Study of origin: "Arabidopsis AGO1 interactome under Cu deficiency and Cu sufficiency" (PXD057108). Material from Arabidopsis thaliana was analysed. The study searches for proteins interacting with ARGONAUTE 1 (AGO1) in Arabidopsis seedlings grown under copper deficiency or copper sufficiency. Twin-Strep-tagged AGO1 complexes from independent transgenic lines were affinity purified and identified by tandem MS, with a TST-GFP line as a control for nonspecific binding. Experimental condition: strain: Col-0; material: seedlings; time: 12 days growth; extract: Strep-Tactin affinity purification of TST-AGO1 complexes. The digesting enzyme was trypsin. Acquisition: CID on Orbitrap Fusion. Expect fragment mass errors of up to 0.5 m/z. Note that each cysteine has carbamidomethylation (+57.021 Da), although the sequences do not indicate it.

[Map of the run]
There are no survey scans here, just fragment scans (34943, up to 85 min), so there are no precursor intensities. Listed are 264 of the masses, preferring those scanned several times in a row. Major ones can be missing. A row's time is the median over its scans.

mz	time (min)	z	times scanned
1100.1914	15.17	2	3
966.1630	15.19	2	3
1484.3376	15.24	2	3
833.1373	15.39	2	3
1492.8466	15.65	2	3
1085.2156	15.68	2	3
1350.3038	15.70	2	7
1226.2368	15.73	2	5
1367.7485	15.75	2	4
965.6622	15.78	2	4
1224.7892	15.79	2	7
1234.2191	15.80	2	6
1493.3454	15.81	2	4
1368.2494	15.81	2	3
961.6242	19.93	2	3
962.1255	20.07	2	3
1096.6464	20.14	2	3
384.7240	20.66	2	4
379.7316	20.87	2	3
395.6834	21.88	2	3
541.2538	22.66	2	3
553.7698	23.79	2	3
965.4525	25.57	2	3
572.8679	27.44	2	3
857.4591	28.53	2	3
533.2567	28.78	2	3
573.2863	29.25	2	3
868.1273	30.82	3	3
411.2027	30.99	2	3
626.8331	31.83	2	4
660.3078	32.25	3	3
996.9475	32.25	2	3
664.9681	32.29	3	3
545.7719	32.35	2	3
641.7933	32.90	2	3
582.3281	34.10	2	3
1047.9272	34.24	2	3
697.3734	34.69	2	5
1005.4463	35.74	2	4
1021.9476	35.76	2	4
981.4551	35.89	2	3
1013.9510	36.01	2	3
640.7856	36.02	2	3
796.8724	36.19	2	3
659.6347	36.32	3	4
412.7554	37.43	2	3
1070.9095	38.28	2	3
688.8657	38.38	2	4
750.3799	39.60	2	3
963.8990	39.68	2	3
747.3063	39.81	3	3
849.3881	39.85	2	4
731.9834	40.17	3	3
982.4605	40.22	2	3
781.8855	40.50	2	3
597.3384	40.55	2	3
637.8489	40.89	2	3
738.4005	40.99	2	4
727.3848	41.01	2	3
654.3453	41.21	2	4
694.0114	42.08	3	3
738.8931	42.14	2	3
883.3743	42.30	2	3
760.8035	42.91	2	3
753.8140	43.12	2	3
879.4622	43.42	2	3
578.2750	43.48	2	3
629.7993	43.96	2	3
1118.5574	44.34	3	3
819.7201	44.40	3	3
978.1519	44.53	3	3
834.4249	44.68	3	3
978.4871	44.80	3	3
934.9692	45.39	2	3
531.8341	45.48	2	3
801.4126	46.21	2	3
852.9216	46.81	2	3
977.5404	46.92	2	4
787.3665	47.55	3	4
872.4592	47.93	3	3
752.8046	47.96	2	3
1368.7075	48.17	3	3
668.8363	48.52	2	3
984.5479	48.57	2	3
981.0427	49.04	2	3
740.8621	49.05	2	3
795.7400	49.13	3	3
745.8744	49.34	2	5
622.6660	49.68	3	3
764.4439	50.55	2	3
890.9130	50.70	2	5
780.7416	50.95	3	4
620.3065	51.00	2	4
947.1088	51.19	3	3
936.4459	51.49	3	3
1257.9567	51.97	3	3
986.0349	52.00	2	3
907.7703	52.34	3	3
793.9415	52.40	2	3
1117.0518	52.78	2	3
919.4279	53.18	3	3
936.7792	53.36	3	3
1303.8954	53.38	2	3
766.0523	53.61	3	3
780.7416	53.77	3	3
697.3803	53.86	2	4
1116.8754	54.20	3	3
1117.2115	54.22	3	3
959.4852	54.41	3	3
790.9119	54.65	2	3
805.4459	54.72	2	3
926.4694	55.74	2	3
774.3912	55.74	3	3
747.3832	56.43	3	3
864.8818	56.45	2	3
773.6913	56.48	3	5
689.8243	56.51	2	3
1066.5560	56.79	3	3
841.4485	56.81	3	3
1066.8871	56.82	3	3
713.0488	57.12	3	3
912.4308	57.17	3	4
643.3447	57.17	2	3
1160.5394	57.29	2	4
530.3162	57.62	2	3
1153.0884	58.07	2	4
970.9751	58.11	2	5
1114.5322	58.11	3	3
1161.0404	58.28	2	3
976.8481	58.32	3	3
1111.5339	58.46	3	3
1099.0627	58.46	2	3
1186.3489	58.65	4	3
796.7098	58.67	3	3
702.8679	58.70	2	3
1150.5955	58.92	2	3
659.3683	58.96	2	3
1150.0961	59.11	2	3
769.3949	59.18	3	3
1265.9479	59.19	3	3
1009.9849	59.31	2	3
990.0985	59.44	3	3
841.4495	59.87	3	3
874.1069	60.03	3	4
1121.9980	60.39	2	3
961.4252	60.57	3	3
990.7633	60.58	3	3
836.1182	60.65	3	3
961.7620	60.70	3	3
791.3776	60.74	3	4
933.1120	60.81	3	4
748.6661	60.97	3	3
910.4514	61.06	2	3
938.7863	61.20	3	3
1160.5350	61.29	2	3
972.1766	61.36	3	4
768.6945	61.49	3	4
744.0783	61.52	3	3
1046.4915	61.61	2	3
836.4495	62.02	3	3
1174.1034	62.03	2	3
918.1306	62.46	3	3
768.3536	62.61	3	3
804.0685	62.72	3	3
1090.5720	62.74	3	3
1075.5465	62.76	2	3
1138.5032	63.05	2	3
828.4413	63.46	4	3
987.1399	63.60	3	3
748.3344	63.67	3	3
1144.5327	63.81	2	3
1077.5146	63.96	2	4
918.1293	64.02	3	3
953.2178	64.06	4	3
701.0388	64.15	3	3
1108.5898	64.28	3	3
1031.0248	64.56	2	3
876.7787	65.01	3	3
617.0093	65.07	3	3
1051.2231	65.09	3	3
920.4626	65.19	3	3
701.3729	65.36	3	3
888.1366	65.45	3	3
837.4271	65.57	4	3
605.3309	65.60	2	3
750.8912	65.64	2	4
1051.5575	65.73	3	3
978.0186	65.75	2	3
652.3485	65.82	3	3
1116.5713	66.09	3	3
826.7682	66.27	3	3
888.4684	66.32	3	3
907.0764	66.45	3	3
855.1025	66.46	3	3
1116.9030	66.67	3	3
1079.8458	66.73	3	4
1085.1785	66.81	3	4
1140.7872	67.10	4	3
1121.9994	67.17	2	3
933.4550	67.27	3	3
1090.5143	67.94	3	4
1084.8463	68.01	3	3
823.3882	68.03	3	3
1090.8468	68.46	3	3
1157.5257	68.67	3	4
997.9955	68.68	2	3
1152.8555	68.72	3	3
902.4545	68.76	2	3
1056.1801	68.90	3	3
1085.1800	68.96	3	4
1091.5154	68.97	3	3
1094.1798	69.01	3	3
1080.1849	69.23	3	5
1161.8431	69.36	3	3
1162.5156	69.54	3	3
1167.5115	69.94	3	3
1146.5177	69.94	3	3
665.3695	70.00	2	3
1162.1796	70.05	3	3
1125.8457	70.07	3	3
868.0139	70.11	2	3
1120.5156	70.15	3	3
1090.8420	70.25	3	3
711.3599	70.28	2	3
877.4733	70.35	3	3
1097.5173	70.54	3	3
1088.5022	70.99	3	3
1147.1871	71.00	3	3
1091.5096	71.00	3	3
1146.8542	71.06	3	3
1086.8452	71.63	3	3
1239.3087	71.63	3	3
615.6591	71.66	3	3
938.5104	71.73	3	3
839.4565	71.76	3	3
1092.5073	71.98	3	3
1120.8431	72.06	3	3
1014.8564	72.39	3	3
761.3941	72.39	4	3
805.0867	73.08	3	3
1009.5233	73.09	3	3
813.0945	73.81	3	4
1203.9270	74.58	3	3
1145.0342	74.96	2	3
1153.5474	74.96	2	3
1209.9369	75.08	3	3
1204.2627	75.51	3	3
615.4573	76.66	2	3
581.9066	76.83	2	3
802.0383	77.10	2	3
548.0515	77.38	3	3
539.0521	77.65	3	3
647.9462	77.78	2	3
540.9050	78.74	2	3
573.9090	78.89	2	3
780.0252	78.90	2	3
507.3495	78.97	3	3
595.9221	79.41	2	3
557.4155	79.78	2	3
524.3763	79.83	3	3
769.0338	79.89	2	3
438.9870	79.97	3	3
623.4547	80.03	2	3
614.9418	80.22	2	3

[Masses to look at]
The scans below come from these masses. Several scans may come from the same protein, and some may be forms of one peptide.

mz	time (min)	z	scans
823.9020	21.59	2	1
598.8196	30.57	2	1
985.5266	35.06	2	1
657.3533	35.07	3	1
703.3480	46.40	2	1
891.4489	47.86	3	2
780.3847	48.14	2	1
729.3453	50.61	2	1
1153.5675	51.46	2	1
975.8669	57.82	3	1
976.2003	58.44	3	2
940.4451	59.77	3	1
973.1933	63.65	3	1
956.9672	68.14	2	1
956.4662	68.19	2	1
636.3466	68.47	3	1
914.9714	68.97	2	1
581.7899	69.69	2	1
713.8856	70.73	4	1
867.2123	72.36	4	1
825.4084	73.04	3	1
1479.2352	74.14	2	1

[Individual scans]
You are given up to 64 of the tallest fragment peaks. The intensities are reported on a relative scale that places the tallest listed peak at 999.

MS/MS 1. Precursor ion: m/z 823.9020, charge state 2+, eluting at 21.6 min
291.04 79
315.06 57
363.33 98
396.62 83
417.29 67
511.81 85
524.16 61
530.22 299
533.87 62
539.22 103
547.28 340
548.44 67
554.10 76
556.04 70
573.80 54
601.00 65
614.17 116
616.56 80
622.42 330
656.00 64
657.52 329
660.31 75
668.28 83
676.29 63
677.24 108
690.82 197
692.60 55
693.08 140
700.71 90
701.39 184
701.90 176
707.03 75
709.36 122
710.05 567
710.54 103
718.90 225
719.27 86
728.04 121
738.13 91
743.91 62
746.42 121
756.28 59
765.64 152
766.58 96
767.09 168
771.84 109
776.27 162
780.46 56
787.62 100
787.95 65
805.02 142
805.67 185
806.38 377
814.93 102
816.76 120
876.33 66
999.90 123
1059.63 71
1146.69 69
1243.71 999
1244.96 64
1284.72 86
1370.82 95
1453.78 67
Fragment ions:
* 315.06 = b4-H2O
* 363.33 = y3
* 530.22 = y5-NH3 or y10 2+
* 547.28 = y5
* 548.44 = y5 M+1
* 573.80 = y11 2+
* 622.42 = y12 2+
* 701.39 = y14 2+
* 746.42 = y7
* 780.46 = y16 2+
* 814.93 = prec-H2O 2+
* 1059.63 = y10
* 1146.69 = y11
* 1243.71 = y12
* 1284.72 = b14
Candidate: SASSAPSPSQ[Deamidated]AKPSSEK [strong]
Protein: AT3g56130/F18O21_90 (BLP3, Q93W03)

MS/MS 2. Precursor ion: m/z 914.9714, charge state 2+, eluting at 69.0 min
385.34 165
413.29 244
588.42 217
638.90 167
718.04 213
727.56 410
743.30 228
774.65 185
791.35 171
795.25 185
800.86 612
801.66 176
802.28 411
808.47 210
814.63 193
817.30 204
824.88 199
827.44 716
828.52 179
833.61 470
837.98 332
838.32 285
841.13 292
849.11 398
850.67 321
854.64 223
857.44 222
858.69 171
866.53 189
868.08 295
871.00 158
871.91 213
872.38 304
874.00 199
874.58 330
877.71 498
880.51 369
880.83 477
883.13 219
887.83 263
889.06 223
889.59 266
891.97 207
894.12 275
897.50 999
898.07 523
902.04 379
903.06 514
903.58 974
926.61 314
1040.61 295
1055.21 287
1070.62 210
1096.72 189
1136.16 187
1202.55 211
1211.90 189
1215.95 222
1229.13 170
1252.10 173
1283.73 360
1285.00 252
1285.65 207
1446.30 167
Fragment ions:
* 413.29 = b4-H2O
* 827.44 = y7
* 828.52 = y7 M+1
* 850.67 = y15 2+
* 903.58 = b8
* 926.61 = y8
* 1202.55 = b11
* 1283.73 = y11
Candidate: EAMVDPFLVEALQNPR [very weak]
Protein: Gb|AAF19572.1 (Q9FF64), if the peptide is right

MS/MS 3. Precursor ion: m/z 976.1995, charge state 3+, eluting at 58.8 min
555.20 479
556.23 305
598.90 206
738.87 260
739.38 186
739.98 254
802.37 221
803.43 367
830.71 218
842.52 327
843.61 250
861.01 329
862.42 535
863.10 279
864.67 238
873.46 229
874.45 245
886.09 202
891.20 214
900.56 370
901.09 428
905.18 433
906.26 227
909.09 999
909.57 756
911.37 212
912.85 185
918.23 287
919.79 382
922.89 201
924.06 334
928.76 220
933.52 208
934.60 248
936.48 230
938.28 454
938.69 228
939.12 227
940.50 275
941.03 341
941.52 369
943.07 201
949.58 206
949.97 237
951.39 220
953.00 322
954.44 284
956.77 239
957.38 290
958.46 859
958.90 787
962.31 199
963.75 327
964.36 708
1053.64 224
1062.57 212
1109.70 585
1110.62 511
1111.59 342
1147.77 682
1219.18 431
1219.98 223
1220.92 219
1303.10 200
Fragment ions:
* 739.38 = y14 2+
* 802.37 = y7
* 864.67 = b18-H2O 2+
* 873.46 = b18 2+
* 909.09 = b19 2+
* 963.75 = b10
* 1053.64 = b22-H2O 2+
* 1062.57 = b11 or b22 2+
* 1109.70 = y10
* 1110.62 = y10 M+1
* 1219.18 = b25 2+
Candidate: KIGAATNPIPVADISPTVAPPIPSEPMNK isolated at M+1 [moderate]
Protein: AT3g56130/F18O21_90 (BLP3, Q93W03), if the peptide is right

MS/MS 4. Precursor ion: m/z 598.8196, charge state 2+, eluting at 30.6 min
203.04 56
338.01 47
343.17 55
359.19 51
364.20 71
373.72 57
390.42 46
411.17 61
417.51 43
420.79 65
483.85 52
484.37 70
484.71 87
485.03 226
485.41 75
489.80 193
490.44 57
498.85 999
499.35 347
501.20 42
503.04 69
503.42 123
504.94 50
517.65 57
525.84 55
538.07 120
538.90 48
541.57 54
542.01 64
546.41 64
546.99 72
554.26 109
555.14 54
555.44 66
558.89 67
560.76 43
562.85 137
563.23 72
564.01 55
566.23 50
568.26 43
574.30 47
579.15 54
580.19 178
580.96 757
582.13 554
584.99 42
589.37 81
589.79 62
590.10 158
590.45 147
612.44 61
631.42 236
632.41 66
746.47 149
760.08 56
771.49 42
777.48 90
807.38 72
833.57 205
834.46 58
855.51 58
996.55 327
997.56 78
Fragment ions:
* 364.20 = b3
* 373.72 = y6 2+
* 485.41 = y4-H2O
* 489.80 = y8-H2O 2+
* 498.85 = y8 2+
* 503.42 = y4
* 566.23 = b5
* 590.10 = prec-H2O 2+
* 631.42 = y5
* 632.41 = y5 M+1
* 746.47 = y6
* 807.38 = b7
* 833.57 = y7
* 834.46 = y7 M+1
* 996.55 = y8
* 997.56 = y8 M+1
Candidate: SIYSDKLQSR [very strong]
Protein: Polyadenylate-binding protein-interacting protein 7 (CID7, O64843)

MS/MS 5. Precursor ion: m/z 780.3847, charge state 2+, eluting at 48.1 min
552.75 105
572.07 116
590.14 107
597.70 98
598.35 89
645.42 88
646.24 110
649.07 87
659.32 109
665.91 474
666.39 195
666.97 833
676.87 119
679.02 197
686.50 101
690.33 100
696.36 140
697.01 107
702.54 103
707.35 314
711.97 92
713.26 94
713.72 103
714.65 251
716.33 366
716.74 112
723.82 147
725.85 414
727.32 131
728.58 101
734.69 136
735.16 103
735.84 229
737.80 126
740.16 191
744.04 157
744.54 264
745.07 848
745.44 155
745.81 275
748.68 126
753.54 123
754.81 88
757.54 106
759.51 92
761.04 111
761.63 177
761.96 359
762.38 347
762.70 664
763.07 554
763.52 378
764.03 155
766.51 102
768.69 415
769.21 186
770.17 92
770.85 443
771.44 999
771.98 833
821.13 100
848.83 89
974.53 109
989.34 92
Fragment ions:
* 646.24 = b6
* 686.50 = y6
* 727.32 = b7-H2O
* 771.44 = prec-H2O 2+
Candidate: MPSNESVEIPMGLR [strong]
Protein: Helicase and polymerase-containing protein TEBICHI (TEB, Q588V7)

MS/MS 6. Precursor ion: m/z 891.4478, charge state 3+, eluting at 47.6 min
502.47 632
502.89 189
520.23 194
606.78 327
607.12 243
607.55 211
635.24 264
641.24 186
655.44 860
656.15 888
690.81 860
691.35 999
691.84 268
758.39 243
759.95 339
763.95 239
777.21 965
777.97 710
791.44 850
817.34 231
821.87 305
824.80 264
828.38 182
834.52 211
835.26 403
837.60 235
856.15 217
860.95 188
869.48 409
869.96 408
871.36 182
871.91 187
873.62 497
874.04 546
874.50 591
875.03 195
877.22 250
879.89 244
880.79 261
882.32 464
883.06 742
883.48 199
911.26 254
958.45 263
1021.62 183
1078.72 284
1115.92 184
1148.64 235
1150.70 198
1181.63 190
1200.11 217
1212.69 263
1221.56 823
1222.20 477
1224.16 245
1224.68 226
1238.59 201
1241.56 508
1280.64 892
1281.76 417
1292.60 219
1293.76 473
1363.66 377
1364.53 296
Fragment ions:
* 607.12 = y11 2+ or y5
* 641.24 = b6-NH3
* 655.44 = y12 2+
* 691.35 = y13 2+
* 791.44 = y7
* 828.38 = b16 2+
* 958.45 = y18 2+
* 1115.92 = y21 2+ or y10
* 1212.69 = y11
* 1221.56 = b23 2+
* 1224.16 = y23 2+
* 1292.60 = b12
* 1363.66 = b13
* 1364.53 = b13 M+1
Candidate: KPSEESVSGFEDAPPPVKPSFIDGR [strong]
Protein: Polyadenylate-binding protein-interacting protein 3 (CID3, Q8L793)

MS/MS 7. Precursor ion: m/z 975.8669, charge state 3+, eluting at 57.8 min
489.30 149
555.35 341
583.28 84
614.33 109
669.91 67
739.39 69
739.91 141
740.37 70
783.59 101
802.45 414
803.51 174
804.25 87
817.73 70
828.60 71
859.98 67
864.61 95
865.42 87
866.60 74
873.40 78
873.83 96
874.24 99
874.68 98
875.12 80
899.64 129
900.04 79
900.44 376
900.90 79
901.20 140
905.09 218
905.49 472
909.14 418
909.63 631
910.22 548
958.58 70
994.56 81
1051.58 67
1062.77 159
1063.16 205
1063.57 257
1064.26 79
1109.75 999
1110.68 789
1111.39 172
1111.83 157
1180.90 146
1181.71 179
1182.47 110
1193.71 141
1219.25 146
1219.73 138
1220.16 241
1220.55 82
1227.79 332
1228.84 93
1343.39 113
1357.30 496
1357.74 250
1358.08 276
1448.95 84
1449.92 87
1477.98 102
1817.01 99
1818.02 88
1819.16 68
Fragment ions:
* 489.30 = y4
* 555.35 = y10 2+
* 739.39 = y14 2+
* 802.45 = y7
* 803.51 = y7 M+1
* 864.61 = b18-H2O 2+
* 873.83 = b18 2+
* 900.04 = b19-H2O 2+
* 909.14 = b19 2+
* 994.56 = y9-H2O
* 1062.77 = b11 or b22 2+
* 1109.75 = y10
* 1110.68 = y10 M+1
* 1111.39 = b23 2+
* 1180.90 = y11
* 1219.25 = b25 2+
* 1448.95 = b15
* 1449.92 = b15 M+1
* 1477.98 = y14
* 1817.01 = b19
* 1818.02 = b19 M+1
Candidate: KIGAATNPIPVADISPTVAPPIPSEPMNK [strong]
Protein: AT3g56130/F18O21_90 (BLP3, Q93W03)

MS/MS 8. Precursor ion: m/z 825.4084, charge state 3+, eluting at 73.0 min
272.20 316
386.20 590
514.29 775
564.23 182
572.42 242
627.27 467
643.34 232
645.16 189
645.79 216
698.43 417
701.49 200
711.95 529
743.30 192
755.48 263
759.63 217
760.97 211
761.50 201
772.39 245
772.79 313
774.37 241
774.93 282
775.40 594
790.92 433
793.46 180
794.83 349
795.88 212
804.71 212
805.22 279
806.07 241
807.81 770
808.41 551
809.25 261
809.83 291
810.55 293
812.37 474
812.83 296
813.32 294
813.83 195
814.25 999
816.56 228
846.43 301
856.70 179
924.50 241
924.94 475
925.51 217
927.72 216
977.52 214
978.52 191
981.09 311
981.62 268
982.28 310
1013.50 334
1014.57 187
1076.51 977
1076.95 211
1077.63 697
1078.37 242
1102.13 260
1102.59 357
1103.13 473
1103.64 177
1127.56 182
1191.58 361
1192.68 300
Fragment ions:
* 272.20 = y2
* 386.20 = y3
* 514.29 = y4
* 627.27 = y5
* 698.43 = y6
* 774.93 = b14 2+
* 775.40 = b7
* 846.43 = b8
* 924.50 = b17 2+
* 977.52 = b9
* 981.09 = b18 2+
* 1076.51 = b10
* 1102.13 = b20 2+
* 1191.58 = b11
* 1192.68 = b11 M+1
Candidate: [Acetyl]-AAMSDKEAMVDPFLVEALQNPR [very strong]
Protein: Gb|AAF19572.1 (Q9FF64)

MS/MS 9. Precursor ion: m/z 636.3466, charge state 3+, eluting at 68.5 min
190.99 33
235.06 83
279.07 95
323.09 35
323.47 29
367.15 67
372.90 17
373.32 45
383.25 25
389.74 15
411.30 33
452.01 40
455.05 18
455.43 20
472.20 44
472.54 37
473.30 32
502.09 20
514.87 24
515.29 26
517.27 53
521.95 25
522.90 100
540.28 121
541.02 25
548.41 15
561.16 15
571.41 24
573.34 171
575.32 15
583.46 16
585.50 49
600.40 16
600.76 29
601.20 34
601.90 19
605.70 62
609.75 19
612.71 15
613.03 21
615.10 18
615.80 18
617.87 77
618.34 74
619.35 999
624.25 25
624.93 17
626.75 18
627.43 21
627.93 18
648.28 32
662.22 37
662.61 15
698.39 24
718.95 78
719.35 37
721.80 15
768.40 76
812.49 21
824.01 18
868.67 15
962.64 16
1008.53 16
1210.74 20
Fragment ions:
* 383.25 = b7 2+
* 515.29 = y9 2+
* 601.20 = y5-NH3
* 618.34 = y5
* 719.35 = y6
Candidate: WSLIAGHLPGRTDNEIK [moderate]
Protein: Transcription factor MYB12 (MYB12, O22264), if the peptide is right

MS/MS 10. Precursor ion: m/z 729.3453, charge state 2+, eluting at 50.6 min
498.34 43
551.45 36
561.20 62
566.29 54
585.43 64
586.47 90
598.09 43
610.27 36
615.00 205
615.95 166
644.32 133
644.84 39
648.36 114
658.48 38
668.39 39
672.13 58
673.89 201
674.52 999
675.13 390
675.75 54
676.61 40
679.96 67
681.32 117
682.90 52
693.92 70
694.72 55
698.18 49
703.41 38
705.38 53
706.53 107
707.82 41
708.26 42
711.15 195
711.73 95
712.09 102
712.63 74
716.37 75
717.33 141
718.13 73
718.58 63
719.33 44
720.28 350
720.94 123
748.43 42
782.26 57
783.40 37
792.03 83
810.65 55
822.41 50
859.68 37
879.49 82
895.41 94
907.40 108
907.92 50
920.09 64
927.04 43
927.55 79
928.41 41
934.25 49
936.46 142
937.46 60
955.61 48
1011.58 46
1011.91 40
Fragment ions:
* 644.32 = y15 2+
* 648.36 = y8
* 705.38 = b8-H2O
* 717.33 = y9-H2O
* 718.13 = y9-H2O M+1
* 720.28 = prec-H2O 2+
* 822.41 = y10
* 879.49 = y11
* 936.46 = y12
* 937.46 = y12 M+1
* 1011.58 = b12
Candidate: GLFGFGGSSSGGGGTGR [strong]
Protein: RanBP2-type domain-containing protein (At5g25490, A0A384KQC7)

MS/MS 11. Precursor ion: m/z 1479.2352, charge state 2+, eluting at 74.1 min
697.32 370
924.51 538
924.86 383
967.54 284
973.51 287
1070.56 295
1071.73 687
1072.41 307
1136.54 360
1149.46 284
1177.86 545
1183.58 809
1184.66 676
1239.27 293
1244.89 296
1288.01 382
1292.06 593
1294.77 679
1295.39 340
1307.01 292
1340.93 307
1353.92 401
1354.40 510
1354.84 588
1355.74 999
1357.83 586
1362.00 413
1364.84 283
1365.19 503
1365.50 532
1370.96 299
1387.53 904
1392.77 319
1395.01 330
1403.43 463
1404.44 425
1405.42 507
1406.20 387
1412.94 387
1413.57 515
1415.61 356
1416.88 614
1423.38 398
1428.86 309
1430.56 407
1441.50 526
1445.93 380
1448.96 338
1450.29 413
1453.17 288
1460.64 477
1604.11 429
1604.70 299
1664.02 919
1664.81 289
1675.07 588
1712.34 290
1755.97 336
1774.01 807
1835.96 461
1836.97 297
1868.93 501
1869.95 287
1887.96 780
Fragment ions:
* 1071.73 = y9
* 1294.77 = b13
* 1354.84 = y12
* 1664.02 = y15
* 1675.07 = b17
* 1774.01 = b18
* 1835.96 = y17
* 1836.97 = y17 M+1
Candidate: LLSDDGDSVGYGDPLVAVLPSFHDIN[Deamidated]IQ [weak]; LLSDDGDSVGYGDPLVAVLPSFHDINIQ[Deamidated] [very weak]
Protein: AT3g56130/F18O21_90 (BLP3, Q93W03), if the peptide is right

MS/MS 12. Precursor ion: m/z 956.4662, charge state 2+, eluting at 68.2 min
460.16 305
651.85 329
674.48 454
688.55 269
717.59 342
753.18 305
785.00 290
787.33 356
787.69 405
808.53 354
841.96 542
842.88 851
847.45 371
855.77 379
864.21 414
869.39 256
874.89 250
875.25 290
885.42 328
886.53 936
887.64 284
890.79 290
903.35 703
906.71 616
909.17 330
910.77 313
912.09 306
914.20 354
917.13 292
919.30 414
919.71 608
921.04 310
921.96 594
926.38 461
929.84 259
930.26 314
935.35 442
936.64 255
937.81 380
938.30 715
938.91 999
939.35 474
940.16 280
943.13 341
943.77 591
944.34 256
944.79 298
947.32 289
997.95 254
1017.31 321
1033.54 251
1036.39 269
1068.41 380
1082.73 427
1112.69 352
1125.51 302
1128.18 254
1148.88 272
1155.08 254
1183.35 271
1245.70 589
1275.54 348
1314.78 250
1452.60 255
Fragment ions:
* 460.16 = y4
* 674.48 = y6
* 787.69 = y7
* 869.39 = y8-NH3
* 886.53 = y8
* 887.64 = y8 M+1
* 947.32 = prec-H2O 2+
* 1125.51 = b10
* 1148.88 = y10
* 1245.70 = y11
* 1452.60 = b13
Candidate: DMMSSDPYVVLTLGQQK [strong]
Protein: ADP-ribosylation factor GTPase-activating protein AGD12 (AGD12, Q9FVJ3)

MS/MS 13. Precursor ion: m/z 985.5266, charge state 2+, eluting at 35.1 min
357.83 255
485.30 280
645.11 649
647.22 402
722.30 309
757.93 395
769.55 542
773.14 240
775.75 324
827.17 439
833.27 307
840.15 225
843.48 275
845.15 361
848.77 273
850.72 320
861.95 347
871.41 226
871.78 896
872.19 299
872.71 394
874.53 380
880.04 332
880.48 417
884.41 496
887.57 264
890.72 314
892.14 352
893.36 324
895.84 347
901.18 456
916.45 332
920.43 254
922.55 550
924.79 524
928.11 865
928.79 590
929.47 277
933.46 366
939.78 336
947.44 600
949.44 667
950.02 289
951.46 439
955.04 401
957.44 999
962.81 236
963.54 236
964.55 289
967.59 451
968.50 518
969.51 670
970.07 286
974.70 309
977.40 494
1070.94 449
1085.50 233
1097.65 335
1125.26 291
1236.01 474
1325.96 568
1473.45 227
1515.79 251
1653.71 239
Fragment ions:
* 485.30 = y5
* 645.11 = y6
* 757.93 = y14 2+
* 969.51 = b9
* 1097.65 = b10
* 1653.71 = b15
Candidate: VIKDENGNVKLDCPAIGK [strong]
Protein: Heat shock 70 kDa protein 7, chloroplastic (HSP70-7, Q9LTX9)

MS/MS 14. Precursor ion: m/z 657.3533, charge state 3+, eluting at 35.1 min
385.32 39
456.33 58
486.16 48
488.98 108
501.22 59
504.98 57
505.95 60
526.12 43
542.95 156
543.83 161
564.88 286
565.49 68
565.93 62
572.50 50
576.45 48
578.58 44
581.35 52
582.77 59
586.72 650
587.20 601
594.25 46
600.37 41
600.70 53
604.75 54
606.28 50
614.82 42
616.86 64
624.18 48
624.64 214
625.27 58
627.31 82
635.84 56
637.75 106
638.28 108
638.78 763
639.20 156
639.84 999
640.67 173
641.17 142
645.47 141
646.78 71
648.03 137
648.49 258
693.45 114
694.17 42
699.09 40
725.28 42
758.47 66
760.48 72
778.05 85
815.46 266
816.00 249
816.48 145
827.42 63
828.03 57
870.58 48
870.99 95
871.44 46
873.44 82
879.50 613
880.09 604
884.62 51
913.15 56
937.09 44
Fragment ions:
* 456.33 = b4
* 586.72 = y16 3+
* 624.64 = y17 3+
* 627.31 = y6-H2O or y12-H2O 2+
* 645.47 = y6
* 693.45 = y13 2+
* 760.48 = y7
* 815.46 = y15 2+
* 827.42 = b15 2+
* 873.44 = y8
* 879.50 = y16 2+
Candidate: VIKDENGNVKLDCPAIGK [strong]
Protein: Heat shock 70 kDa protein 7, chloroplastic (HSP70-7, Q9LTX9)

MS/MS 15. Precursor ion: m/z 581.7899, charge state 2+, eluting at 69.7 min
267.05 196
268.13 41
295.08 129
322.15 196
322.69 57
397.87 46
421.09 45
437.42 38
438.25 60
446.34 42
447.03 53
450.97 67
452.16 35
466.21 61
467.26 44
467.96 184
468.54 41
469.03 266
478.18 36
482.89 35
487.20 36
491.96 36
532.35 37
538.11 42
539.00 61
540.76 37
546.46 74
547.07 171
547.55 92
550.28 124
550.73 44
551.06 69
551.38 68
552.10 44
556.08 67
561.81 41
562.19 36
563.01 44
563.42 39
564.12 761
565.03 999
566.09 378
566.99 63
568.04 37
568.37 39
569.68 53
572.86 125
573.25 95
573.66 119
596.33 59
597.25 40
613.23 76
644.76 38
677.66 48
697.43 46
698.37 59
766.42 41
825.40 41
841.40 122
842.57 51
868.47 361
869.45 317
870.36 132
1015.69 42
Fragment ions:
* 267.05 = a2
* 295.08 = b2
* 322.15 = y2
* 466.21 = b4
* 532.35 = y4-H2O
* 550.28 = y4
* 572.86 = prec-H2O 2+
* 613.23 = b5
* 697.43 = y5
* 698.37 = a6
* 841.40 = b7
* 842.57 = b7 M+1
* 868.47 = y7
Candidate: FFGNFLDFR [strong]
Protein: Hydrophobic seed protein domain-containing protein (C24_LOCUS18868, A0A5S9XUT2)

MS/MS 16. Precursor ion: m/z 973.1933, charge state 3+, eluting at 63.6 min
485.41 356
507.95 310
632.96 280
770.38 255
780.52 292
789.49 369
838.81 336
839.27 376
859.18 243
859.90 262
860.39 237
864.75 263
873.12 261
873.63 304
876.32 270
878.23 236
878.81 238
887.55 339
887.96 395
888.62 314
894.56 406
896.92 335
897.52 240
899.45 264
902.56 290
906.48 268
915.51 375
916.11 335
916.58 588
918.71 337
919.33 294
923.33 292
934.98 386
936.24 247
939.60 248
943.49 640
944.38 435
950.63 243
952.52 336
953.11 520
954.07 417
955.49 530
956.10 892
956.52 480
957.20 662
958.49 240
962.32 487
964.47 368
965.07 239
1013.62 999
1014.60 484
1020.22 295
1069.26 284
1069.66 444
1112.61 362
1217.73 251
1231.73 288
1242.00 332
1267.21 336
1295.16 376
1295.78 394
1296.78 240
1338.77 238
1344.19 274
Fragment ions:
* 485.41 = y4
* 899.45 = y8-NH3
* 916.58 = y8
* 952.52 = b17 2+
* 1013.62 = y9
* 1014.60 = y9 M+1
* 1112.61 = y10
* 1295.16 = y23 2+
Candidate: LTIPVNTVIHPEYVEVVPNEGMPLQK isolated at M+1 [weak]; LTIPVN[Deamidated]TVIHPEYVEVVPNEGMPLQK [very weak]
Protein: At2g20550 (At2g20550, Q9SIL4), if the peptide is right

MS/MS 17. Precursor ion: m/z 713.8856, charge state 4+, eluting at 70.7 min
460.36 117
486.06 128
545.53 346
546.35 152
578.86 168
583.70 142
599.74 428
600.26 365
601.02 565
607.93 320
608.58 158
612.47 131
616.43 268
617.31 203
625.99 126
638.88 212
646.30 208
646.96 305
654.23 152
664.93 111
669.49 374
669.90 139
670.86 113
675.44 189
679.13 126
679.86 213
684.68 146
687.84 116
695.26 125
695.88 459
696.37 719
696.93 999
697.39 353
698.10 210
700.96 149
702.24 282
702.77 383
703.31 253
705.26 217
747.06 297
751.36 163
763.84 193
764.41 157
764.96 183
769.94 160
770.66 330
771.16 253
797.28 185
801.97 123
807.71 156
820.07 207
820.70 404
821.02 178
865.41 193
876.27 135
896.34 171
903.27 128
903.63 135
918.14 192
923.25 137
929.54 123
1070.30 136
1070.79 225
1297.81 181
Fragment ions:
* 545.53 = y5
* 546.35 = y5 M+1
* 607.93 = y12 2+
* 616.43 = y6
* 702.77 = y20 3+
* 820.07 = b15 2+
* 918.14 = b17 2+
Candidate: EGQVIGYLHQLGTELPVTSDVAGEVLK [strong]
Protein: AT3g56130/F18O21_90 (BLP3, Q93W03)

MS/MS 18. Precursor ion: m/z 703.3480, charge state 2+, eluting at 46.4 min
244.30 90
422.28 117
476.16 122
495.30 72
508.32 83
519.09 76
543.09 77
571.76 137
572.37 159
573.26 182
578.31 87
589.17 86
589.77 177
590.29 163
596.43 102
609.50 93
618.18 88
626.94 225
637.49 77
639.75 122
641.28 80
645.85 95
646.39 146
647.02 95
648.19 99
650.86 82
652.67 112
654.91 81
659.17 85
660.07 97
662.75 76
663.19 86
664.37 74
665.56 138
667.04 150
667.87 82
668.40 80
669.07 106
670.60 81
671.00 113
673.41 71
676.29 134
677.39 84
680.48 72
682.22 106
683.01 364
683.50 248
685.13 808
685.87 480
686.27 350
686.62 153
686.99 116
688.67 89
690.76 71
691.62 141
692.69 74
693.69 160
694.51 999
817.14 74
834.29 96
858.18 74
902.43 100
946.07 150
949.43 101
Fragment ions:
* 244.30 = y2
* 572.37 = y5
* 589.77 = y10 2+
* 647.02 = y12 2+
* 694.51 = prec-H2O 2+
* 834.29 = b8 or y7
* 949.43 = y8
Candidate: IGGTQDMMQSLPK [very strong]
Protein: Pumilio homolog 5 (APUM5, Q9LJX4)

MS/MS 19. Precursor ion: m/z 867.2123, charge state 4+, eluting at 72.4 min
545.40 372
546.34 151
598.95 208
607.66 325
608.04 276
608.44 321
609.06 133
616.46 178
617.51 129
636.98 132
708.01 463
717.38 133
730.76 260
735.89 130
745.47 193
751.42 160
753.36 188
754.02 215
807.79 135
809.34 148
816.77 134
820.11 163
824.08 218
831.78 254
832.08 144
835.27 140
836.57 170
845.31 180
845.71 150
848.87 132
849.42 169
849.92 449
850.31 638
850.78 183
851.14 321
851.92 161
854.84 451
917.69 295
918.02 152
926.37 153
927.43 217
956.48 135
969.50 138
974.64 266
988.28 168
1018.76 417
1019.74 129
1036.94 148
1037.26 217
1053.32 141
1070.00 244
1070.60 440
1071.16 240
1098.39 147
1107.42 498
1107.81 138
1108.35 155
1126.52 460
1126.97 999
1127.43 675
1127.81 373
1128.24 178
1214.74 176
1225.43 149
Relative to scan 17, the neutral mass is about 613.31 Da heavier. Recurring here: that scan's y5 and y6. Moved by the same mass, divided by the ion's charge: scan 17's b15 2+ to 1126.97 (b21 2+ here).
Fragment ions:
* 545.40 = y5
* 546.34 = y5 M+1
* 616.46 = y6
* 917.69 = y9
* 1018.76 = y10
* 1019.74 = y10 M+1
* 1126.97 = b21 2+
* 1214.74 = y12
Candidate: EGDAIKEGQVIGYLHQLGTELPVTSDVAGEVLK [strong]
Protein: AT3g56130/F18O21_90 (BLP3, Q93W03)

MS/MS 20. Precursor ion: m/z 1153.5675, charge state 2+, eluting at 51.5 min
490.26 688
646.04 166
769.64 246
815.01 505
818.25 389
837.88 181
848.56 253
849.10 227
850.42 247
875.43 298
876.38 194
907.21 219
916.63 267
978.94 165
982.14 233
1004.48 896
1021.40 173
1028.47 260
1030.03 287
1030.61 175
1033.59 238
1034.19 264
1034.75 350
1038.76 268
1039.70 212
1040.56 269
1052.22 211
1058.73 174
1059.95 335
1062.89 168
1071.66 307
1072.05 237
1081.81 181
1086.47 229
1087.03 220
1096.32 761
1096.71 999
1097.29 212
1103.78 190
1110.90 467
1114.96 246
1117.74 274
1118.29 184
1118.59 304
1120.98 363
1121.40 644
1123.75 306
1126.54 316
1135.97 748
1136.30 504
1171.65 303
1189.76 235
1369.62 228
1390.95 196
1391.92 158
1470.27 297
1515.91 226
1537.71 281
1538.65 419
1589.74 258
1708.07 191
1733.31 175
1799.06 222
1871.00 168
Fragment ions:
* 490.26 = y5
* 769.64 = y16 2+
* 818.25 = y9
* 875.43 = y10
* 876.38 = y10 M+1
* 916.63 = b8
* 1004.48 = y11
* 1118.59 = b10
* 1171.65 = b11-H2O
* 1189.76 = b11
* 1537.71 = y16
* 1871.00 = y19
Candidate: VAQHYGLFTTALEGGGVDGSGNR [very strong]
Protein: Gb|AAF19572.1 (Q9FF64)

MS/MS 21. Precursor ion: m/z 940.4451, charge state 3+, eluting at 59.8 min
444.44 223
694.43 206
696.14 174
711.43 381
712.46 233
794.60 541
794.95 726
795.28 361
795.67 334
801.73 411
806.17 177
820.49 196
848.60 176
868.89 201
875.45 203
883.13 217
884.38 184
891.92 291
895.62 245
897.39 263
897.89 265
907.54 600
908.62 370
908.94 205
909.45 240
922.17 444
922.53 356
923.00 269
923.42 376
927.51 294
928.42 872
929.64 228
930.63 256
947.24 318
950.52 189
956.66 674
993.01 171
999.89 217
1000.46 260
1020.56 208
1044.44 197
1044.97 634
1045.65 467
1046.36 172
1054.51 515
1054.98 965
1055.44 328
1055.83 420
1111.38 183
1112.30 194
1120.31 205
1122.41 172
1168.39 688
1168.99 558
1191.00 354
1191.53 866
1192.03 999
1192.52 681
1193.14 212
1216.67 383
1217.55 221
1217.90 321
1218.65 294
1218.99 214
Fragment ions:
* 875.45 = b17-H2O 2+
* 884.38 = b17 2+
* 1046.36 = b10
* 1122.41 = y10
Candidate: NWQASSDSGIFGSLDMAVEDLGFLMK isolated at M+1 [weak]; NVGASSRIGASFAASSSNTSATNTNFDGK [very weak]
Protein: Pumilio homolog 5 (APUM5, Q9LJX4), if the peptide is right

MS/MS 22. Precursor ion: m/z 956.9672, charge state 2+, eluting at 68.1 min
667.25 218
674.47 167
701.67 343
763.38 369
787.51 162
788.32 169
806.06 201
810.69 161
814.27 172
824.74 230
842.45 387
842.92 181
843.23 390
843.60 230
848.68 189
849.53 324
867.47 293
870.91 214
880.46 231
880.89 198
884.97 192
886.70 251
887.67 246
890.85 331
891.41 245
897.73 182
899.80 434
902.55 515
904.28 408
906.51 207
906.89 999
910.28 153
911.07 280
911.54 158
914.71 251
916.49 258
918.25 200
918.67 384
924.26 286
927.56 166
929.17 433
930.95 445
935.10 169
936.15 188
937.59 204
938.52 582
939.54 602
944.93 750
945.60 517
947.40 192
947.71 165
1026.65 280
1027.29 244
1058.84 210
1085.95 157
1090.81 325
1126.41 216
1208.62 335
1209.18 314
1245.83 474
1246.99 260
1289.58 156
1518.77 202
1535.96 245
Fragment ions:
* 667.25 = b6
* 674.47 = y6
* 787.51 = y7
* 886.70 = y8
* 947.40 = prec-H2O 2+
* 1245.83 = y11
* 1246.99 = y11 M+1
Candidate: DMMSSDPYVVLTLGQQK isolated at M+1 [weak]
Protein: ADP-ribosylation factor GTPase-activating protein AGD12 (AGD12, Q9FVJ3), if the peptide is right

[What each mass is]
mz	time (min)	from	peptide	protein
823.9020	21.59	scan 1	SASSAPSPSQ[Deamidated]AKPSSEK	BLP3
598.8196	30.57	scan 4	SIYSDKLQSR	CID7
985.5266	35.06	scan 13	VIKDENGNVKLDCPAIGK	HSP70-7
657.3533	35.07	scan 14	VIKDENGNVKLDCPAIGK	HSP70-7
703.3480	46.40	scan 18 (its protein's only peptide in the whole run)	IGGTQDMMQSLPK	APUM5 (rests on one peptide)
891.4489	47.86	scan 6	KPSEESVSGFEDAPPPVKPSFIDGR	CID3
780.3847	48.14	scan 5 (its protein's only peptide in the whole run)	MPSNESVEIPMGLR	TEB (rests on one peptide)
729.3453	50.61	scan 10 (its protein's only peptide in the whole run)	GLFGFGGSSSGGGGTGR	RanBP2-type domain-containing protein (A0A384KQC7) (rests on one peptide)
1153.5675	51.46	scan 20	VAQHYGLFTTALEGGGVDGSGNR	Gb|AAF19572.1 (Q9FF64)
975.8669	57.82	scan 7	KIGAATNPIPVADISPTVAPPIPSEPMNK	BLP3
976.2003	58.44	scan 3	KIGAATNPIPVADISPTVAPPIPSEPMNK isolated at M+1 (uncertain)	BLP3, if the peptide is right
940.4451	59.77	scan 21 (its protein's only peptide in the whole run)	NWQASSDSGIFGSLDMAVEDLGFLMK isolated at M+1 (uncertain)	APUM5, if the peptide is right (rests on one peptide)
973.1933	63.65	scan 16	LTIPVNTVIHPEYVEVVPNEGMPLQK isolated at M+1 (only a guess)	At2g20550 (Q9SIL4), if the peptide is right
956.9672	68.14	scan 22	DMMSSDPYVVLTLGQQK isolated at M+1 (only a guess)	AGD12, if the peptide is right
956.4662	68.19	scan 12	DMMSSDPYVVLTLGQQK	AGD12
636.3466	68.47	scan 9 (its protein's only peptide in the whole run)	WSLIAGHLPGRTDNEIK (uncertain)	MYB12, if the peptide is right (rests on one peptide)
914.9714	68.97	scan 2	EAMVDPFLVEALQNPR (only a guess)	Gb|AAF19572.1 (Q9FF64), if the peptide is right
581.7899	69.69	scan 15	FFGNFLDFR	Hydrophobic seed protein domain-containing protein (A0A5S9XUT2)
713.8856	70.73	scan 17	EGQVIGYLHQLGTELPVTSDVAGEVLK	BLP3
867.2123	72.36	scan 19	EGDAIKEGQVIGYLHQLGTELPVTSDVAGEVLK	BLP3
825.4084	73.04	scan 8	[Acetyl]-AAMSDKEAMVDPFLVEALQNPR	Gb|AAF19572.1 (Q9FF64)
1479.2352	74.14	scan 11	LLSDDGDSVGYGDPLVAVLPSFHDIN[Deamidated]IQ (uncertain)	BLP3, if the peptide is right

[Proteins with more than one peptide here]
- Scans 1, 7, 17 and 19: 4 peptides of AT3g56130/F18O21_90 (BLP3, Q93W03). These scans cover residues 122-167 and 221-253 of its 281 residues. Scans 3 and 11 may belong here too.
- Scans 8 and 20: 2 peptides of Gb|AAF19572.1 (Q9FF64). These scans cover residues 2-23 and 64-86 of its 343 residues. Scan 2 may belong here too.